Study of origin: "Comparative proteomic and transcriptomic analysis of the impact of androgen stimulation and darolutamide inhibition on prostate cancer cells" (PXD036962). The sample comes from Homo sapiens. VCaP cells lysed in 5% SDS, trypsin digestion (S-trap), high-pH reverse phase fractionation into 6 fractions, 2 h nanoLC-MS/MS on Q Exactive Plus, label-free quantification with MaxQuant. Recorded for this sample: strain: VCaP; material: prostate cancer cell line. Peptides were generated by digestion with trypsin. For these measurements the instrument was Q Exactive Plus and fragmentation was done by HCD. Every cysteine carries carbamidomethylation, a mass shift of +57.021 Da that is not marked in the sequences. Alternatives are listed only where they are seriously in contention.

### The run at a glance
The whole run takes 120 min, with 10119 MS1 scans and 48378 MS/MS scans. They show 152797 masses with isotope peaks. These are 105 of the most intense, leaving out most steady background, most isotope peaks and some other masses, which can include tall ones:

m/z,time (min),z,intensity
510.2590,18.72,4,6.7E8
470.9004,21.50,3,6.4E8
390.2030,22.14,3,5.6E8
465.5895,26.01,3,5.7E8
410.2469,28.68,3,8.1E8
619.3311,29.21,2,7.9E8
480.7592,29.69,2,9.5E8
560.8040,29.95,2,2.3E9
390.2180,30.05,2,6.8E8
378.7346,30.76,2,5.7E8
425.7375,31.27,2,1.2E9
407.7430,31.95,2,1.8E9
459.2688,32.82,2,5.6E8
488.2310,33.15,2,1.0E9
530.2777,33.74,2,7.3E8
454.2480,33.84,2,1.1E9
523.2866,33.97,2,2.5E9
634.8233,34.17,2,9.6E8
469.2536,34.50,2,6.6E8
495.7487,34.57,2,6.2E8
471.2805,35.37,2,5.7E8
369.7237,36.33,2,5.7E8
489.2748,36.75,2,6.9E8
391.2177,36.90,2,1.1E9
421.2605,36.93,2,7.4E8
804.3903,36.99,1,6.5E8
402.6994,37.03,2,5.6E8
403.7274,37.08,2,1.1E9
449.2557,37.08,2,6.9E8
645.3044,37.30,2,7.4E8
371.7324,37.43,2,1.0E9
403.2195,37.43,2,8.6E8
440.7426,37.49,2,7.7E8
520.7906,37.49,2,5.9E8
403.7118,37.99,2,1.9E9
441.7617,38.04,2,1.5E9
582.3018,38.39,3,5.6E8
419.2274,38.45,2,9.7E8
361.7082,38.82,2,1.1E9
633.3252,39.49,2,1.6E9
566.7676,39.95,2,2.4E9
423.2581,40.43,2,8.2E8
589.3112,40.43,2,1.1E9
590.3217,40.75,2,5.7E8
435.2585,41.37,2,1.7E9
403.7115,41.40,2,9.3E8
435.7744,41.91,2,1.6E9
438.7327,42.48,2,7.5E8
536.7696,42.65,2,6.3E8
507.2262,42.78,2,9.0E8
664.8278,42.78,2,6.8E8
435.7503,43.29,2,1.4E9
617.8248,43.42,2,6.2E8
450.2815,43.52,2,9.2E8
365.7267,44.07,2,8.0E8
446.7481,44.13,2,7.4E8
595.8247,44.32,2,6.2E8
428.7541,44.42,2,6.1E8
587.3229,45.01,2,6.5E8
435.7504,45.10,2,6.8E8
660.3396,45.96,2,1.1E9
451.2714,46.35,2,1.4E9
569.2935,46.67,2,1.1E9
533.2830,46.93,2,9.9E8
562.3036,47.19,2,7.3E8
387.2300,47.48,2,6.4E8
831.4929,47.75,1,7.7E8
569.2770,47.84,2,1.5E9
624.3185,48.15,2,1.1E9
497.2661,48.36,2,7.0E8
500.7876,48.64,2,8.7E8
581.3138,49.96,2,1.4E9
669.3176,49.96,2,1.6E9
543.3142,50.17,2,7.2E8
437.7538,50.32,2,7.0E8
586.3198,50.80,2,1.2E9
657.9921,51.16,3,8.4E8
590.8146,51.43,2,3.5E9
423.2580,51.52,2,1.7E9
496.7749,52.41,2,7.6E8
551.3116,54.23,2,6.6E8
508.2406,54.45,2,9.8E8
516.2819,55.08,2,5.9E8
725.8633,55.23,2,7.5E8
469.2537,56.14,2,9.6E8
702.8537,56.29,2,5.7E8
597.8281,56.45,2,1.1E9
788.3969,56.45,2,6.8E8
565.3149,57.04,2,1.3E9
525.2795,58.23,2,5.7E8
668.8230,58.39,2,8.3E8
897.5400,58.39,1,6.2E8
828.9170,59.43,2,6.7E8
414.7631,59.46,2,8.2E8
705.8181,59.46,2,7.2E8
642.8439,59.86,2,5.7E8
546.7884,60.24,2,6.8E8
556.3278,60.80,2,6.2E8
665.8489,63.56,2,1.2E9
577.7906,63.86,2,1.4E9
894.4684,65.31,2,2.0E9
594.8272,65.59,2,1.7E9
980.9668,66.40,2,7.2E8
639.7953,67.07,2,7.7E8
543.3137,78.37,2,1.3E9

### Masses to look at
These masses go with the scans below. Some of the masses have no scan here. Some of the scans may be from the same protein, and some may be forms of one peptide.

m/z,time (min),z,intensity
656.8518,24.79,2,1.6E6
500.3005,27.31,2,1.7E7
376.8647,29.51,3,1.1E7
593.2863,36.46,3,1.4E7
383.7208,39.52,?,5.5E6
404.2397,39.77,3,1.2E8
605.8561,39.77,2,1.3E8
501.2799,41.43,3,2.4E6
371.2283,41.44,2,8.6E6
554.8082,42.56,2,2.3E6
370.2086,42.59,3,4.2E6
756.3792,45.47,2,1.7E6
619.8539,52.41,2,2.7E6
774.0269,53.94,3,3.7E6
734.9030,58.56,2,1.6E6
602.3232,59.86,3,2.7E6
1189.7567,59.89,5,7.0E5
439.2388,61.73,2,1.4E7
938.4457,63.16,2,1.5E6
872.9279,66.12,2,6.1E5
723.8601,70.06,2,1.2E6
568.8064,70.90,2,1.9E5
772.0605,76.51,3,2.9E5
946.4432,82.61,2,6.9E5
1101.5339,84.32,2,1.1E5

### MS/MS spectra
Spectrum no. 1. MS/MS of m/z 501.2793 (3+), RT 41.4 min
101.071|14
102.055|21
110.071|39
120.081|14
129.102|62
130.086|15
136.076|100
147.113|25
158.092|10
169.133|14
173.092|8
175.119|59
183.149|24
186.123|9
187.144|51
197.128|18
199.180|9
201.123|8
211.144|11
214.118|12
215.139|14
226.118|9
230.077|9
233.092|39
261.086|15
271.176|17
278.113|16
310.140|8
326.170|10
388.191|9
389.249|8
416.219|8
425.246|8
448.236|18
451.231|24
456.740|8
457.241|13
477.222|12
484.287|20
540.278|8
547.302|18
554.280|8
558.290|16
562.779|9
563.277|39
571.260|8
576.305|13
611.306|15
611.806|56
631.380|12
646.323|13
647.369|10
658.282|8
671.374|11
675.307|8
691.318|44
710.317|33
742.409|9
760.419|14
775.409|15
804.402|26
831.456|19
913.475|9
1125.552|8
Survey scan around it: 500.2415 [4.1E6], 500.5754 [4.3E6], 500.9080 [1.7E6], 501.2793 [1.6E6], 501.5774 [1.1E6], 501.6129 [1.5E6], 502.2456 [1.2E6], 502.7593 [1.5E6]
Peak labels: {"147.113": "y1", "389.249": "y3", "631.380": "y5", "760.419": "y6", "831.456": "y7", "558.290": "b5", "671.374": "b6", "742.409": "b7", "129.102": "y1-H2O", "130.086": "y1-NH3", "540.278": "b5-H2O", "102.055": "imm(E)"}
Match: KLNDSIAEELNKK, fairly confident
Protein: DNA-directed RNA polymerase III subunit RPC8 (POLR3H, Q9Y535)

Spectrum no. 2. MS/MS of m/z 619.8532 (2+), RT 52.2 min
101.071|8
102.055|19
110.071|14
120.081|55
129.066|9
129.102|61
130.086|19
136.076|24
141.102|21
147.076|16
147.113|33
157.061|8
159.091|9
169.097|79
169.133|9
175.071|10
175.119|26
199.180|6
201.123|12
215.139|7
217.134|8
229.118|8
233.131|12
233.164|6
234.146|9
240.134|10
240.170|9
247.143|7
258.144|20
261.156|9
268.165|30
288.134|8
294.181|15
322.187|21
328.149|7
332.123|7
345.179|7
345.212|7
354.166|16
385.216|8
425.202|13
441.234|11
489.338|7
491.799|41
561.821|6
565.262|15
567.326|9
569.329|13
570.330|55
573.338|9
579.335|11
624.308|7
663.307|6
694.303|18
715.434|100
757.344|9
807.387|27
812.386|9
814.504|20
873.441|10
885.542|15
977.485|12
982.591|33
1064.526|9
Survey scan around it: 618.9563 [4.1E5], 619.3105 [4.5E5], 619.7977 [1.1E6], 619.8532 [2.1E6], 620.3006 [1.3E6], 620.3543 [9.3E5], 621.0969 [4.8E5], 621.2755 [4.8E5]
Peak labels: {"147.113": "y1", "489.338": "y4", "715.434": "y6", "814.504": "y7", "885.542": "y8", "982.591": "y9", "491.799": "y9 2+", "354.166": "b3", "425.202": "b4", "129.102": "y1-H2O", "130.086": "y1-NH3", "229.118": "a2", "268.165": "int VPA", "328.149": "int PET", "441.234": "int PETL", "569.329": "int PETLK", "102.055": "imm(E)"}
Match: [+27.9949]-EVPAVPETLKK, fairly confident
Protein: Large ribosomal subunit protein uL30 (RPL7, P18124)

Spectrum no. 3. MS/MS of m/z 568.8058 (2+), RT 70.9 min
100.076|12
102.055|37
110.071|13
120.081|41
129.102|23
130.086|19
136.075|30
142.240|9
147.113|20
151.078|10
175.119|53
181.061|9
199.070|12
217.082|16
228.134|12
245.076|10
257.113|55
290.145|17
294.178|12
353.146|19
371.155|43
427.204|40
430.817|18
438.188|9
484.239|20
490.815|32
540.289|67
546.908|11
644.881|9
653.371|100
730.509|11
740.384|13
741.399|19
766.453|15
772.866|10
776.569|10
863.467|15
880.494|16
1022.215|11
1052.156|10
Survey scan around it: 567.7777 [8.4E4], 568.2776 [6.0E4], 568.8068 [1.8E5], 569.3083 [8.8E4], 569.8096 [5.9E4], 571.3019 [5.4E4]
Peak labels: {"175.119": "y1", "290.145": "y2", "427.204": "y3", "540.289": "y4", "653.371": "y5", "766.453": "y6", "880.494": "y7", "257.113": "b2", "371.155": "b3", "484.239": "b4", "863.467": "y7-NH3", "353.146": "b3-H2O", "100.076": "a1", "228.134": "int NI", "102.055": "imm(E)", "110.071": "imm(H)"}
Match: [+27.9949]-VENILLHDR, fairly confident
Protein: AP2-associated protein kinase 1 (AAK1, Q2M2I8)

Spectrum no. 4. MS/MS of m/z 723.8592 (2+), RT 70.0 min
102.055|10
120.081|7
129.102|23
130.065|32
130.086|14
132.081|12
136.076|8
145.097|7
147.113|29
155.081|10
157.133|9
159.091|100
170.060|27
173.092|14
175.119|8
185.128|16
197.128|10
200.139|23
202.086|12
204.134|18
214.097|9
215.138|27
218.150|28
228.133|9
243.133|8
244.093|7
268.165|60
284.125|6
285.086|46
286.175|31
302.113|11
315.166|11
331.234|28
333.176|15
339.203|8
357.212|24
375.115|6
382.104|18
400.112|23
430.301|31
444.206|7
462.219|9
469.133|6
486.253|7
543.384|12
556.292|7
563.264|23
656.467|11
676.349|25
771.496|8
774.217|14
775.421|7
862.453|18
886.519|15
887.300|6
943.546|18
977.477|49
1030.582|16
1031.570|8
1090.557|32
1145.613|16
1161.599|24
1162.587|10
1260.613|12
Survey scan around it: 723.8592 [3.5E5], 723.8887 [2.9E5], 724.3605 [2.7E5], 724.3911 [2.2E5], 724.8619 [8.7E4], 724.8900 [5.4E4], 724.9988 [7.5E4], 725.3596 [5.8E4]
Peak labels: {"147.113": "y1", "218.150": "y2", "331.234": "y3", "430.301": "y4", "543.384": "y5", "656.467": "y6", "771.496": "y7", "886.519": "y8", "943.546": "y9", "1030.582": "y10", "1145.613": "y11", "1260.613": "y12", "302.113": "b2", "129.102": "y1-H2O", "130.086": "y1-NH3", "200.139": "y2-H2O", "774.217": "b7-NH3", "887.300": "b8-NH3", "375.115": "int DDSG", "159.091": "imm(W)"}
Match: WDDSGN[+0.9840]DIIVLAK, confident
Protein: Catenin alpha-1 (CTNNA1, P35221) (or a close relative)

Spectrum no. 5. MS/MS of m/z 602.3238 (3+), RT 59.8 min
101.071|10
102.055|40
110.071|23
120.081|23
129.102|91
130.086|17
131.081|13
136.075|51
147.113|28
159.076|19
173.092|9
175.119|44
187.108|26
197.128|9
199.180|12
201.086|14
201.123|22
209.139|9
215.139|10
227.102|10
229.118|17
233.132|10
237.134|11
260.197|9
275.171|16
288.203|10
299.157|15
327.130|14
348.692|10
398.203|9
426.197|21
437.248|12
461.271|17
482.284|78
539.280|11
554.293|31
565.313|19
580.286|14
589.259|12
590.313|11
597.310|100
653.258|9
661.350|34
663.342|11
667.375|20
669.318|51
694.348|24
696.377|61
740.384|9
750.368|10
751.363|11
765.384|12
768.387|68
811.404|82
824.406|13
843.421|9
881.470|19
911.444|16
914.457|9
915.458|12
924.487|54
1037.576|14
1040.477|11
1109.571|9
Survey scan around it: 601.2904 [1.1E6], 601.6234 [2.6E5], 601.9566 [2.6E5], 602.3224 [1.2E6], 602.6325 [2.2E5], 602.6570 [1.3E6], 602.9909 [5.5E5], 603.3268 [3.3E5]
Peak labels: {"175.119": "y1", "288.203": "y2", "482.284": "y4", "597.310": "y5", "299.157": "y5 2+", "696.377": "y6", "348.692": "y6 2+", "811.404": "y7", "924.487": "y8", "1037.576": "y9", "669.318": "b6", "768.387": "b7", "881.470": "b8", "1109.571": "b10", "233.132": "y4-NH3 2+", "580.286": "y5-NH3", "751.363": "b7-NH3", "187.108": "a2", "201.123": "int LD-CO", "229.118": "int LD", "327.130": "int PDN", "426.197": "int PDNV", "539.280": "int PDNVL", "110.071": "imm(H)"}
Match: DVKPDNVLLDVN[+0.9840]GHIR, confident
Protein: Serine/threonine-protein kinase MRCK gamma (CDC42BPG, Q6DT37)

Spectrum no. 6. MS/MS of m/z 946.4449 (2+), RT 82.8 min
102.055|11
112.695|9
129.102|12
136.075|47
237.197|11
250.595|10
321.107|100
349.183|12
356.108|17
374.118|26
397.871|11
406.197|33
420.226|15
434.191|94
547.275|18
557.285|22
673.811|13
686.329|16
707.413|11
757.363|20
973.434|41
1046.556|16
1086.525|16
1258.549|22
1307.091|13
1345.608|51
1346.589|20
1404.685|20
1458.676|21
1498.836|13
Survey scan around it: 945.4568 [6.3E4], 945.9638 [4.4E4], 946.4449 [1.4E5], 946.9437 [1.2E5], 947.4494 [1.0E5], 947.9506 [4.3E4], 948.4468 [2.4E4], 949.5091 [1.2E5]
Peak labels: {"420.226": "y3", "557.285": "y4", "686.329": "y5", "757.363": "y6", "973.434": "y8", "1086.525": "y9", "1345.608": "y12", "1458.676": "y13", "321.107": "b2", "434.191": "b3", "547.275": "b4", "129.102": "y1-H2O", "406.197": "a3", "102.055": "imm(E)", "136.075": "imm(Y)"}
Match: [+27.9949]-EYLLSGDISEAEHCLK, fairly confident
Protein: Programmed cell death protein 4 (PDCD4, Q53EL6)

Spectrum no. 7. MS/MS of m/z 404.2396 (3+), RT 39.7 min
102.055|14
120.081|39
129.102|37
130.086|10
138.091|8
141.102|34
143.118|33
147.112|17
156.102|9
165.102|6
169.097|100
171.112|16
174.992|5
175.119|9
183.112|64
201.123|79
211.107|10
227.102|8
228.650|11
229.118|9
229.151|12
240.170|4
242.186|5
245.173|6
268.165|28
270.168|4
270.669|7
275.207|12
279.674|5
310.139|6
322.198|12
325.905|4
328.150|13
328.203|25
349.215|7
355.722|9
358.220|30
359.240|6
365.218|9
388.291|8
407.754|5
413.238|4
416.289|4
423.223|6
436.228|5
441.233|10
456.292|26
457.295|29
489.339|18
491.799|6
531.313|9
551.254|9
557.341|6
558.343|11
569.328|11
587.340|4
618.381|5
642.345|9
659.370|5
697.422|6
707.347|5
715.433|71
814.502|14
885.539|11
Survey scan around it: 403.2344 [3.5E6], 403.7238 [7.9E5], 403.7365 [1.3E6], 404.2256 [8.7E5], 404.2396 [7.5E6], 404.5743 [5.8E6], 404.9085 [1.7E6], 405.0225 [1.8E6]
Against scan 2, this peptide measures about 27.99 Da lighter. Shared peaks include that scan's y1, y4, y6, y7, y8 and y9 2+.
Peak labels: {"147.112": "y1", "275.207": "y2", "388.291": "y3", "489.339": "y4", "245.173": "y4 2+", "618.381": "y5", "715.433": "y6", "358.220": "y6 2+", "814.502": "y7", "407.754": "y7 2+", "885.539": "y8", "491.799": "y9 2+", "328.203": "y9 3+", "229.118": "b2", "129.102": "y1-H2O", "130.086": "y1-NH3", "697.422": "y6-H2O", "349.215": "y6-H2O 2+", "211.107": "b2-H2O", "102.055": "a1", "201.123": "a2", "268.165": "int VPA", "310.139": "int PET-H2O", "328.150": "int PET", "365.218": "int PAVP", "441.233": "int PETL", "569.328": "int PETLK"}
Match: EVPAVPETLKK, confident
Protein: Large ribosomal subunit protein uL30 (RPL7, P18124)

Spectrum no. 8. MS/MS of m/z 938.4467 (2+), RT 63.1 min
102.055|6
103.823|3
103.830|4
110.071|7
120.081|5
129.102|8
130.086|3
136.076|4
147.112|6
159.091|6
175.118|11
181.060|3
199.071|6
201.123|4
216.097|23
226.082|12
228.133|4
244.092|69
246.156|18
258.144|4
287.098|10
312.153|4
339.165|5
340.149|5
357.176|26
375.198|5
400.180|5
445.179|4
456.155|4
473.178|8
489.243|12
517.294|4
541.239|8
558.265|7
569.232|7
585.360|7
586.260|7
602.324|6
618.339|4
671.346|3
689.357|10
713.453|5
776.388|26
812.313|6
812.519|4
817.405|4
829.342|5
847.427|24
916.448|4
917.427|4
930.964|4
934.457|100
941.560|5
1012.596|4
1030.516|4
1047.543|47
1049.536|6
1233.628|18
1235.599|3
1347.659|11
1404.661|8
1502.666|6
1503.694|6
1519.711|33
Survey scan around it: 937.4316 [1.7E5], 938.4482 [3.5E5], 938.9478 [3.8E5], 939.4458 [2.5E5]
Peak labels: {"175.118": "y1", "246.156": "y2", "375.198": "y3", "489.243": "y4", "602.324": "y5", "689.357": "y6", "776.388": "y7", "847.427": "y8", "934.457": "y9", "1047.543": "y10", "1233.628": "y11", "1347.659": "y12", "1519.711": "y14", "244.092": "b2", "357.176": "b3", "829.342": "b7", "671.346": "y6-H2O", "916.448": "y9-H2O", "917.427": "y9-NH3", "1030.516": "y10-NH3", "226.082": "b2-H2O", "339.165": "b3-H2O", "340.149": "b3-NH3", "812.313": "b7-NH3", "216.097": "a2", "201.123": "int IS", "228.133": "int IN", "287.098": "int N[+0.9840]GN", "400.180": "int IN[+0.9840]GN", "473.178": "int N[+0.9840]GNW", "102.055": "imm(E)", "159.091": "imm(W)"}
Match: NEIN[+0.9840]GNWISASSINEAR, confident
Protein: Programmed cell death protein 4 (PDCD4, Q53EL6)

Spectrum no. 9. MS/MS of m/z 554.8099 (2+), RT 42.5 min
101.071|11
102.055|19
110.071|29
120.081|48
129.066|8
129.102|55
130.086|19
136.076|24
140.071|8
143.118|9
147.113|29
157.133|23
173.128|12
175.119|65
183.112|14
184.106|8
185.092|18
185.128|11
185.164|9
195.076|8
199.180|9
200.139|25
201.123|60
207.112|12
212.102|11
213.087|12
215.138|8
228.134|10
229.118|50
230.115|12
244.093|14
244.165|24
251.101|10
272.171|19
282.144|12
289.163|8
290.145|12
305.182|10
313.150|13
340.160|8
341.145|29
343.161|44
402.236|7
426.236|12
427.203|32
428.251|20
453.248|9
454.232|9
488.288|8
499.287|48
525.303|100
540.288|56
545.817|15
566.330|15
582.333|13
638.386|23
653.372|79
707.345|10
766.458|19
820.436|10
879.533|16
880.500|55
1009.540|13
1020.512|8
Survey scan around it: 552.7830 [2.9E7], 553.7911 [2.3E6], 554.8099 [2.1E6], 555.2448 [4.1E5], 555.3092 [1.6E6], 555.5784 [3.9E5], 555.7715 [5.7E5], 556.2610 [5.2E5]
Relative to scan 3, this peptide measures about 27.99 Da lighter. Recurring here: scan 3's y1, y2, y3, y4, y5, y6 and y7. Shifted by that mass: that scan's b2 to 229.118, b3 to 343.161.
Peak labels: {"175.119": "y1", "290.145": "y2", "427.203": "y3", "540.288": "y4", "653.372": "y5", "766.458": "y6", "880.500": "y7", "1009.540": "y8", "229.118": "b2", "343.161": "b3", "201.123": "a2", "102.055": "imm(E)", "110.071": "imm(H)"}
Match: VENILLHDR, confident
Protein: AP2-associated protein kinase 1 (AAK1, Q2M2I8)

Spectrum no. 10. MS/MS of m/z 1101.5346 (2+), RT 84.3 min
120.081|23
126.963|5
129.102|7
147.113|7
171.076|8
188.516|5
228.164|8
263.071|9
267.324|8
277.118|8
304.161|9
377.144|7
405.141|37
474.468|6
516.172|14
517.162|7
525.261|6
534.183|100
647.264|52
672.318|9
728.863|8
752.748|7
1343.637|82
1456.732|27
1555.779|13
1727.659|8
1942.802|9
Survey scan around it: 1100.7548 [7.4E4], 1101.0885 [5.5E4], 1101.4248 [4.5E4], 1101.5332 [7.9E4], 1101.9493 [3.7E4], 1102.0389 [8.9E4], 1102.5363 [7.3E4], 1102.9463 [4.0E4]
Peak labels: {"304.161": "y2", "1343.637": "y11", "672.318": "y11 2+", "1456.732": "y12", "728.863": "y12 2+", "1555.779": "y13", "405.141": "b3", "534.183": "b4", "647.264": "b5", "516.172": "b4-H2O", "517.162": "b4-NH3", "377.144": "a3", "277.118": "int FE", "120.081": "imm(F)"}
Match: [+27.9949]-NDFEIVLPENAEKELEER, doubtful
Protein: Cell division cycle 5-like protein (CDC5L, Q99459), if the peptide is right

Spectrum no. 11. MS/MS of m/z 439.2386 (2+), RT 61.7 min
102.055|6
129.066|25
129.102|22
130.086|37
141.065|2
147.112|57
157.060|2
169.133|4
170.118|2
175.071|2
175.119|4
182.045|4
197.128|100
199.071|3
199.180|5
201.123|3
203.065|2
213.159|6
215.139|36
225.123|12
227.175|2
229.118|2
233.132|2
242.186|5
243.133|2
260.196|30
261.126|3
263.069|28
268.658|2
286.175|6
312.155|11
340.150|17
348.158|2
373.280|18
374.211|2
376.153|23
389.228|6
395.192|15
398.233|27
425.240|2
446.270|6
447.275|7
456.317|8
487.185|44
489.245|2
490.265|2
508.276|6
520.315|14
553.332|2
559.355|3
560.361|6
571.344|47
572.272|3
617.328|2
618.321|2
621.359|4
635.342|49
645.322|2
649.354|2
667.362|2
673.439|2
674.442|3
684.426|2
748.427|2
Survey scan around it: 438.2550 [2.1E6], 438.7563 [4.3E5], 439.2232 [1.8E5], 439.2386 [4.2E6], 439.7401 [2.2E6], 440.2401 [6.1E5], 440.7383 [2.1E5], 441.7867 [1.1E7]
Peak labels: {"147.112": "y1", "260.196": "y2", "373.280": "y3", "520.315": "y4", "635.342": "y5", "748.427": "y6", "243.133": "b2", "129.102": "y1-H2O", "130.086": "y1-NH3", "242.186": "y2-H2O", "456.317": "y4-CH4SO", "571.344": "y5-CH4SO", "617.328": "y5-H2O", "618.321": "y5-NH3", "684.426": "y6-CH4SO", "225.123": "b2-H2O", "340.150": "b3-H2O", "487.185": "b4-H2O", "667.362": "b6-CH4SO", "102.055": "a1", "215.139": "a2", "199.180": "int LL-CO", "201.123": "int ID-CO", "227.175": "int LL", "229.118": "int ID", "233.132": "int M[+15.9949]L-CO", "261.126": "int M[+15.9949]L", "263.069": "int DM[+15.9949]", "374.211": "int M[+15.9949]LL", "376.153": "int IDM[+15.9949]"}
Match: EIDM[+15.9949]LLK, confident
Protein: Programmed cell death protein 4 (PDCD4, Q53EL6)

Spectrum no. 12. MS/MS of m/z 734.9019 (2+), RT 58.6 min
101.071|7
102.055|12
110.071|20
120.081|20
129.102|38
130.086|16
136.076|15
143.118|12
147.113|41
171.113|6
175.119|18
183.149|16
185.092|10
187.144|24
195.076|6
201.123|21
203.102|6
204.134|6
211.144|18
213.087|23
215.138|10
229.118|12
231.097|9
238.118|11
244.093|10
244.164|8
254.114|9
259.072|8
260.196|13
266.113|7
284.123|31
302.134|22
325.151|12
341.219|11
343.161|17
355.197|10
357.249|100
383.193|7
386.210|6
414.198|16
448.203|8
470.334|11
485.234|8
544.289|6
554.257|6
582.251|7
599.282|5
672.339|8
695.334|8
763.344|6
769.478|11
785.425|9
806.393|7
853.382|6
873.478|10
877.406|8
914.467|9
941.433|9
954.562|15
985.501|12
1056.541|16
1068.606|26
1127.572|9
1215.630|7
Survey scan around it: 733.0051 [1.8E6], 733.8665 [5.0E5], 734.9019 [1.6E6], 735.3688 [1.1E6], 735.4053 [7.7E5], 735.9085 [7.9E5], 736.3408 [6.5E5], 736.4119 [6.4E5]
Peak labels: {"147.113": "y1", "260.196": "y2", "357.249": "y3", "470.334": "y4", "769.478": "y7", "954.562": "y9", "1068.606": "y10", "231.097": "b2", "302.134": "b3", "129.102": "y1-H2O", "130.086": "y1-NH3", "213.087": "b2-H2O", "284.123": "b3-H2O", "383.193": "b4-H2O", "554.257": "b6-H2O", "102.055": "a1", "203.102": "a2", "101.071": "imm(Q)"}
Match: ETAVNGQGELIPLK, confident
Protein: Bridge-like lipid transfer protein family member 3A (BLTP3A, Q6BDS2)

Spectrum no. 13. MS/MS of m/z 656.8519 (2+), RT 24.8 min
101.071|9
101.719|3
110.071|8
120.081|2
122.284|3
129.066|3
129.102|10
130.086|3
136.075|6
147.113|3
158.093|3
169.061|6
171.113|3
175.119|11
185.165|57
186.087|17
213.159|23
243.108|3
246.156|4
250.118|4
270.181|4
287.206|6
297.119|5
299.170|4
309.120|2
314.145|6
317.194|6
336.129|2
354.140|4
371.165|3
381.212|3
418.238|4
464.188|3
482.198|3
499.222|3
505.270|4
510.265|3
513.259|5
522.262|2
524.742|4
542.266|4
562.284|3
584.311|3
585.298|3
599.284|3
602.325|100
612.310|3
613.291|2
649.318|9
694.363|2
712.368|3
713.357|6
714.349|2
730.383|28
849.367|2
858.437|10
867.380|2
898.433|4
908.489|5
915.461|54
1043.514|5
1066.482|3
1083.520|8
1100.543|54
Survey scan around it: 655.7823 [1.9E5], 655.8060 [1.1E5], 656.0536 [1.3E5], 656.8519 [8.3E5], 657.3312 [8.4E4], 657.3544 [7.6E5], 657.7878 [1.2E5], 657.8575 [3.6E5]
Peak labels: {"175.119": "y1", "246.156": "y2", "317.194": "y3", "418.238": "y4", "505.270": "y5", "602.325": "y6", "730.383": "y7", "858.437": "y8", "915.461": "y9", "1043.514": "y10", "522.262": "y10 2+", "1100.543": "y11", "213.159": "b2", "270.181": "b3", "158.093": "y1-NH3", "584.311": "y6-H2O", "585.298": "y6-NH3", "712.368": "y7-H2O", "713.357": "y7-NH3", "898.433": "y9-NH3", "513.259": "y10-H2O 2+", "1083.520": "y11-NH3", "542.266": "y11-NH3 2+", "381.212": "b4-NH3", "185.165": "a2", "171.113": "int IG", "186.087": "int GQ", "243.108": "int GQG", "299.170": "int IGQ", "314.145": "int QGQ", "371.165": "int GQGQ", "101.071": "imm(Q)"}
Match: VIGQGQQPSTAAR, confident
Protein: Cytochrome P450 2J2 (CYP2J2, P51589)

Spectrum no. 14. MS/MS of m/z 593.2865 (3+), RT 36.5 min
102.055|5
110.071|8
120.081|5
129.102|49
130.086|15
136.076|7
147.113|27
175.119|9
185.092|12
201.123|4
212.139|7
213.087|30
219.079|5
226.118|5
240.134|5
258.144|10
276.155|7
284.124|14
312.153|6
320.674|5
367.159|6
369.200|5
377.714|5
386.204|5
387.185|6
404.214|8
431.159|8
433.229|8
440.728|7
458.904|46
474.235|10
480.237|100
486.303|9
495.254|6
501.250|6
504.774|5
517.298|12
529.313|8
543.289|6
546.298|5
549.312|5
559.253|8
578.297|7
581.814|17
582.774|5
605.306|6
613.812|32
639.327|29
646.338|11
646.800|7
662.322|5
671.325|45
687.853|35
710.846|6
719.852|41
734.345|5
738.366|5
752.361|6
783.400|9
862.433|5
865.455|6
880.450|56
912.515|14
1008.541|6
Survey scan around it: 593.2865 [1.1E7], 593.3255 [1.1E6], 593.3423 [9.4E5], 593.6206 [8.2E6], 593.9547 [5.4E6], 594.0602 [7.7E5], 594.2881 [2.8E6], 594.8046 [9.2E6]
Peak labels: {"147.113": "y1", "276.155": "y2", "404.214": "y3", "517.298": "y4", "646.338": "y5", "783.400": "y6", "880.450": "y7", "440.728": "y7 2+", "1008.541": "y8", "504.774": "y8 2+", "578.297": "y9 2+", "613.812": "y10 2+", "671.325": "y11 2+", "719.852": "y12 2+", "480.237": "y12 3+", "129.102": "y1-H2O", "130.086": "y1-NH3", "258.144": "y2-H2O", "386.204": "y3-H2O", "387.185": "y3-NH3", "862.433": "y7-H2O", "546.298": "y9-CH4SO 2+", "581.814": "y10-CH4SO 2+", "605.306": "y10-NH3 2+", "639.327": "y11-CH4SO 2+", "662.322": "y11-H2O 2+", "687.853": "y12-CH4SO 2+", "710.846": "y12-H2O 2+", "312.153": "a3", "284.124": "int PDA", "431.159": "int PDAM[+15.9949]", "559.253": "int PDAM[+15.9949]K", "734.345": "int PHEIQE", "102.055": "imm(E)", "110.071": "imm(H)"}
Match: [-17.0265]-QDLPDAM[+15.9949]KPHEIQEK, confident
Protein: ADP-ribosylation factor 6 (ARF6, P62330)

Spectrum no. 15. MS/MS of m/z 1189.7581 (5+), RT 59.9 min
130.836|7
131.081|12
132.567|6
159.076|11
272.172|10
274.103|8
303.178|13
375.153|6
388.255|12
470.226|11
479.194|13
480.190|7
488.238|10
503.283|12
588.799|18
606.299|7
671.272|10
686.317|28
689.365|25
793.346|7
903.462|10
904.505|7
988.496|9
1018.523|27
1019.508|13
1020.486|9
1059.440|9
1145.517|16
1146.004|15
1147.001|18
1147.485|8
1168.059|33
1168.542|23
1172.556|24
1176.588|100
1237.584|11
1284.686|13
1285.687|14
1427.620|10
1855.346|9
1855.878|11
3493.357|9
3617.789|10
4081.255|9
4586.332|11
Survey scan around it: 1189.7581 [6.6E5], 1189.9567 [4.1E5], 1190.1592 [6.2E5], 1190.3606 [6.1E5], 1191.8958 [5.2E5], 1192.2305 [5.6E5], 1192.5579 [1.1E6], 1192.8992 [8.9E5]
Peak labels: -
Match: unassigned

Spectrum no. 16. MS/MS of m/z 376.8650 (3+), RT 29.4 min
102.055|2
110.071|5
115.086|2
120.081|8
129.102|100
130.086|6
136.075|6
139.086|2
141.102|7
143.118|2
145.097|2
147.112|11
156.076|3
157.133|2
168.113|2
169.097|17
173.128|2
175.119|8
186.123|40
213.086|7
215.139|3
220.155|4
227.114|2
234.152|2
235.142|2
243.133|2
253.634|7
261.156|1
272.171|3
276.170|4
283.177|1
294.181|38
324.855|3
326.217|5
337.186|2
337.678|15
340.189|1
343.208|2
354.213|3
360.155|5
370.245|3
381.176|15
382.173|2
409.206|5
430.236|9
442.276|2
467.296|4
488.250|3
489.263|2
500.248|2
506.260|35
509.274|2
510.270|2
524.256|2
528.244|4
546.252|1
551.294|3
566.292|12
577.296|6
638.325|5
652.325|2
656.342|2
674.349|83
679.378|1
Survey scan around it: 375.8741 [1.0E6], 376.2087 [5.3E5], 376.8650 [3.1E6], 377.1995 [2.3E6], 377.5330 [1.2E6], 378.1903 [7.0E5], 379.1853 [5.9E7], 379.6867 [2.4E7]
Peak labels: -
Match: no peptide assigned

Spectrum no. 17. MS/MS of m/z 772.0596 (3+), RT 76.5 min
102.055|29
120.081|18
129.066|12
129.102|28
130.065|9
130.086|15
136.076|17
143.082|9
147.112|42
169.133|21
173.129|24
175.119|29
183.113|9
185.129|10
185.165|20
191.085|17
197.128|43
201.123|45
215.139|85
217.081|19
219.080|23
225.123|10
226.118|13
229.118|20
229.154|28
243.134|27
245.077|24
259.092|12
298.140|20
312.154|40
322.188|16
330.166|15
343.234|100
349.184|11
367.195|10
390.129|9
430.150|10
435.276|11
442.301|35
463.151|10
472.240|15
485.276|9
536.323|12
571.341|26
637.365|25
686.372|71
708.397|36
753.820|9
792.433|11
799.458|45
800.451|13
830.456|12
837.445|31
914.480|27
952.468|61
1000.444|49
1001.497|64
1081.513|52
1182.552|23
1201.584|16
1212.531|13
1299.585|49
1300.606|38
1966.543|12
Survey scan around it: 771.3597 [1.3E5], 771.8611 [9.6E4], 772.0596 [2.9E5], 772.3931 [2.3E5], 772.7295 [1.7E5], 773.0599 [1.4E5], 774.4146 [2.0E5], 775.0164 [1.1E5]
Peak labels: {"147.112": "y1", "343.234": "y3", "442.301": "y4", "571.341": "y5", "686.372": "y6", "799.458": "y7", "914.480": "y8", "1001.497": "y9", "472.240": "b4", "1000.444": "b9", "129.102": "y1-H2O", "130.086": "y1-NH3", "229.154": "y2-NH3", "226.118": "b2-H2O", "1182.552": "b11-H2O", "102.055": "imm(E)"}
Match: DKLDGNELDLSLSDLN[+0.9840]EVPVK, confident
Protein: Leucine-rich repeat-containing protein 59 (LRRC59, Q96AG4)

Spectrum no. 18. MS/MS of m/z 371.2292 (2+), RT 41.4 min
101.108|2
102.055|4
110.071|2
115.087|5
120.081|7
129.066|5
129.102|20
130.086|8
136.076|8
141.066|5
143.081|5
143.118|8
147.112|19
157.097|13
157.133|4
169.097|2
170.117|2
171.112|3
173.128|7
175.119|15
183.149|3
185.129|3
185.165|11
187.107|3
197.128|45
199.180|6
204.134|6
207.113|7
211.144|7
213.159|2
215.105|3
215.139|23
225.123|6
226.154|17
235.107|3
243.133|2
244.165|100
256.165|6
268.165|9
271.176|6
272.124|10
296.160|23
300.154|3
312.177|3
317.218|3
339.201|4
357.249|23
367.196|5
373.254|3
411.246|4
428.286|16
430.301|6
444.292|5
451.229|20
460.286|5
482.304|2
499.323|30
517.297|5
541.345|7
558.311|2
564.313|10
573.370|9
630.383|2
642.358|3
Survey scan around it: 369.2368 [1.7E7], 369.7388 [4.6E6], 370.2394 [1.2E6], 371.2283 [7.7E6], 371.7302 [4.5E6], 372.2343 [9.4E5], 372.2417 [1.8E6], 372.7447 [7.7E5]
Peak labels: {"147.112": "y1", "244.165": "y2", "357.249": "y3", "428.286": "y4", "499.323": "y5", "243.133": "b2", "129.102": "y1-H2O", "130.086": "y1-NH3", "226.154": "y2-H2O", "225.123": "b2-H2O", "296.160": "b3-H2O", "367.196": "b4-H2O", "102.055": "a1", "215.139": "a2", "115.087": "int AA-CO", "143.081": "int AA", "157.133": "int LA-CO", "183.149": "int LP-CO", "185.129": "int LA", "211.144": "int LP", "256.165": "int LAA", "101.108": "imm(K)"}
Match: ELAALPK, confident
Protein: Leucine-rich repeat-containing protein 59 (LRRC59, Q96AG4)

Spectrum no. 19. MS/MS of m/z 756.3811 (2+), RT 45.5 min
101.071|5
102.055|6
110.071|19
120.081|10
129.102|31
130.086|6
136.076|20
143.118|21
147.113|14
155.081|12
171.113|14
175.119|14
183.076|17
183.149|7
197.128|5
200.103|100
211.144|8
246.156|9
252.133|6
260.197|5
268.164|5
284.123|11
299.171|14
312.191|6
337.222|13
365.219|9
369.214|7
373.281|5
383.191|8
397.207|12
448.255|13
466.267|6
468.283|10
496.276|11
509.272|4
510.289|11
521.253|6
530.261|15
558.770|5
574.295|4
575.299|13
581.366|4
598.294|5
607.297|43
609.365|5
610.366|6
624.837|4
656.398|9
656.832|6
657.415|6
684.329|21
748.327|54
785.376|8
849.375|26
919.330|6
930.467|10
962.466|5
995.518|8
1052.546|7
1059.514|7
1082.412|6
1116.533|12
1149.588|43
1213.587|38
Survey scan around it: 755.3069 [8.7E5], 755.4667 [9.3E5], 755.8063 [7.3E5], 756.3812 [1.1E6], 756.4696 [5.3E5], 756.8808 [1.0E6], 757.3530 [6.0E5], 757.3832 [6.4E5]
Peak labels: {"175.119": "y1", "246.156": "y2", "748.327": "y6", "849.375": "y7", "962.466": "y8", "1059.514": "y9", "530.261": "y9 2+", "1116.533": "y10", "558.770": "y10 2+", "1213.587": "y11", "607.297": "y11 2+", "656.832": "y12 2+", "200.103": "b2", "299.171": "b3", "684.329": "y6-CH4SO", "785.376": "y7-CH4SO", "995.518": "y9-CH4SO", "521.253": "y9-H2O 2+", "1149.588": "y11-CH4SO", "575.299": "y11-CH4SO 2+", "598.294": "y11-H2O 2+", "183.076": "b2-NH3", "155.081": "int PG", "183.149": "int PL-CO", "197.128": "int VP", "211.144": "int PL", "252.133": "int PGP", "268.164": "int GPL", "312.191": "int PLT", "365.219": "int PGPL", "369.214": "int GPLT", "466.267": "int PGPLT", "101.071": "imm(Q)", "102.055": "imm(E)"}
Match: AQVPGPLTPEM[+15.9949]EAR, confident
Protein: tRNA endonuclease ANKZF1 (ANKZF1, Q9H8Y5)

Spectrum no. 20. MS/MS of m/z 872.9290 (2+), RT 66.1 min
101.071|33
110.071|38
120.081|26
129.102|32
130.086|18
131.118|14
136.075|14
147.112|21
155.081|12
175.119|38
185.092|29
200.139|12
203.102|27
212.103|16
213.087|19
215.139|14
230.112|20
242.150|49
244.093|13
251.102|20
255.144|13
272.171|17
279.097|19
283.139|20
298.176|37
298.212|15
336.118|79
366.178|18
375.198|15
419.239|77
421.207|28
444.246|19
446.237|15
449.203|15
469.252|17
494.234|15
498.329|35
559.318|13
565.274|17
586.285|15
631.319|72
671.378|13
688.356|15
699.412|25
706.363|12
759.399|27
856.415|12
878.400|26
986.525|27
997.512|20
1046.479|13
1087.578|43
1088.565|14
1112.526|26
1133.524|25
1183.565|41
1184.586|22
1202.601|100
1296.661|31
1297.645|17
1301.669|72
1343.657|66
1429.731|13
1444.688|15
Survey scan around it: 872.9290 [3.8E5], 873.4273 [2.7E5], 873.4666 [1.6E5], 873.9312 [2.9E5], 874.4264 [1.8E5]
Peak labels: {"175.119": "y1", "1046.479": "y8", "1133.524": "y9", "1343.657": "y11", "1444.688": "y12", "586.285": "y5-NH3", "155.081": "b2-H2O", "283.139": "b3-H2O", "101.071": "imm(Q)"}
Match: ATQTPLSWQELEGER, fairly confident
Protein: Protein FAM117A (FAM117A, Q9C073)
Further peaks fit a co-eluting peptide: TTLQVDTLNAELAAER/2 at m/z 872.96, with b2 203.102, y3 375.198, b4 444.246, y4 446.237, y5 559.318, y6 688.356, y7 759.399, y9 986.525, y10 1087.578, y11 1202.601, y12 1301.669, y13 1429.731

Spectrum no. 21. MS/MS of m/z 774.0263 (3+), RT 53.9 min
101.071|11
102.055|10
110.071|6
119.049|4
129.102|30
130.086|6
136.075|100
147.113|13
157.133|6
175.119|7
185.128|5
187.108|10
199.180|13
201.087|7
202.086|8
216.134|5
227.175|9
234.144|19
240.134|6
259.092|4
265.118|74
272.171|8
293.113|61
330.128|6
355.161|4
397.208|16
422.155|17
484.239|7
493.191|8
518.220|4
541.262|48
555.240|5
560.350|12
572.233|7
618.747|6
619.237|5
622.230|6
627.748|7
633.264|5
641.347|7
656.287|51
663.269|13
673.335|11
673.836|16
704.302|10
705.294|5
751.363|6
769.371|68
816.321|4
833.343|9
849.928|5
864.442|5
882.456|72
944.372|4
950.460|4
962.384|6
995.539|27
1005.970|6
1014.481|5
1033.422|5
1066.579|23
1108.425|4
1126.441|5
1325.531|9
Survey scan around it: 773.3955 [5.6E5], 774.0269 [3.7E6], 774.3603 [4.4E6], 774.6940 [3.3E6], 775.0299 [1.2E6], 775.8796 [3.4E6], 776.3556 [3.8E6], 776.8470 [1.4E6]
Peak labels: {"147.113": "y1", "234.144": "y2", "397.208": "y3", "484.239": "y4", "541.262": "y5", "656.287": "y6", "769.371": "y7", "882.456": "y8", "995.539": "y9", "1066.579": "y10", "849.928": "y15 2+", "1014.481": "y18 2+", "293.113": "b2", "422.155": "b3", "493.191": "b4", "622.230": "b5", "1126.441": "b9", "627.748": "b10 2+", "1325.531": "b11", "663.269": "b11 2+", "129.102": "y1-H2O", "130.086": "y1-NH3", "216.134": "y2-H2O", "751.363": "y7-H2O", "864.442": "y8-H2O", "1005.970": "y18-NH3 2+", "1108.425": "b9-H2O", "618.747": "b10-H2O 2+", "619.237": "b10-NH3 2+", "265.118": "a2", "157.133": "int AI-CO", "185.128": "int AI", "199.180": "int IL-CO", "201.087": "int EA", "227.175": "int IL", "259.092": "int EE", "330.128": "int EEA", "101.071": "imm(Q)", "102.055": "imm(E)", "136.075": "imm(Y)"}
Match: YEEAEKDCTQAILLDGSYSK, confident
Protein: RNA polymerase II-associated protein 3 (RPAP3, Q9H6T3)

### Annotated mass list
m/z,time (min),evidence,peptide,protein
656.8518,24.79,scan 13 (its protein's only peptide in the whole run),VIGQGQQPSTAAR,CYP2J2 (rests on one peptide)
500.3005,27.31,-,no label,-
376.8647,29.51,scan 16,no label,-
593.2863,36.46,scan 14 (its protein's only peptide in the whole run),[-17.0265]-QDLPDAM[+15.9949]KPHEIQEK,ARF6 (rests on one peptide)
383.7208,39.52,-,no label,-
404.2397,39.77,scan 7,EVPAVPETLKK,RPL7
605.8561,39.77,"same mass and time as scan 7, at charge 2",EVPAVPETLKK,RPL7
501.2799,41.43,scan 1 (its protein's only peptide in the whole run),KLNDSIAEELNKK,POLR3H (rests on one peptide)
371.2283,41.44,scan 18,ELAALPK,LRRC59
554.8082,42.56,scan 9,VENILLHDR,AAK1
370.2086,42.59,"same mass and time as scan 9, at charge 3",VENILLHDR,AAK1
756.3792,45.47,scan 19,AQVPGPLTPEM[+15.9949]EAR,ANKZF1
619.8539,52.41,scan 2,[+27.9949]-EVPAVPETLKK,RPL7
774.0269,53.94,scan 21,YEEAEKDCTQAILLDGSYSK,RPAP3
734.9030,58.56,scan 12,ETAVNGQGELIPLK,BLTP3A
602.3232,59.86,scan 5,DVKPDNVLLDVN[+0.9840]GHIR,CDC42BPG
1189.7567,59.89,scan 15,no label,-
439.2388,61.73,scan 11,EIDM[+15.9949]LLK,PDCD4
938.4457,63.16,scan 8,NEIN[+0.9840]GNWISASSINEAR,PDCD4
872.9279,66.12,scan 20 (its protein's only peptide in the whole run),ATQTPLSWQELEGER,FAM117A (rests on one peptide)
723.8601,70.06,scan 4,WDDSGN[+0.9840]DIIVLAK,CTNNA1 (or a close relative)
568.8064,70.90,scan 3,[+27.9949]-VENILLHDR,AAK1
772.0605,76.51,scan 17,DKLDGNELDLSLSDLN[+0.9840]EVPVK,LRRC59
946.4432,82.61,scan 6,[+27.9949]-EYLLSGDISEAEHCLK,PDCD4
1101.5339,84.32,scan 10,[+27.9949]-NDFEIVLPENAEKELEER (only a guess),"CDC5L, if the peptide is right"

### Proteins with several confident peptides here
- Scans 6, 8 and 11: 3 peptides of Programmed cell death protein 4 (PDCD4, Q53EL6). These scans cover residues 38-54 and 330-352 of its 469 residues.
- Scans 17 and 18: 2 peptides of Leucine-rich repeat-containing protein 59 (LRRC59, Q96AG4). These scans cover residues 13-40 of its 307 residues.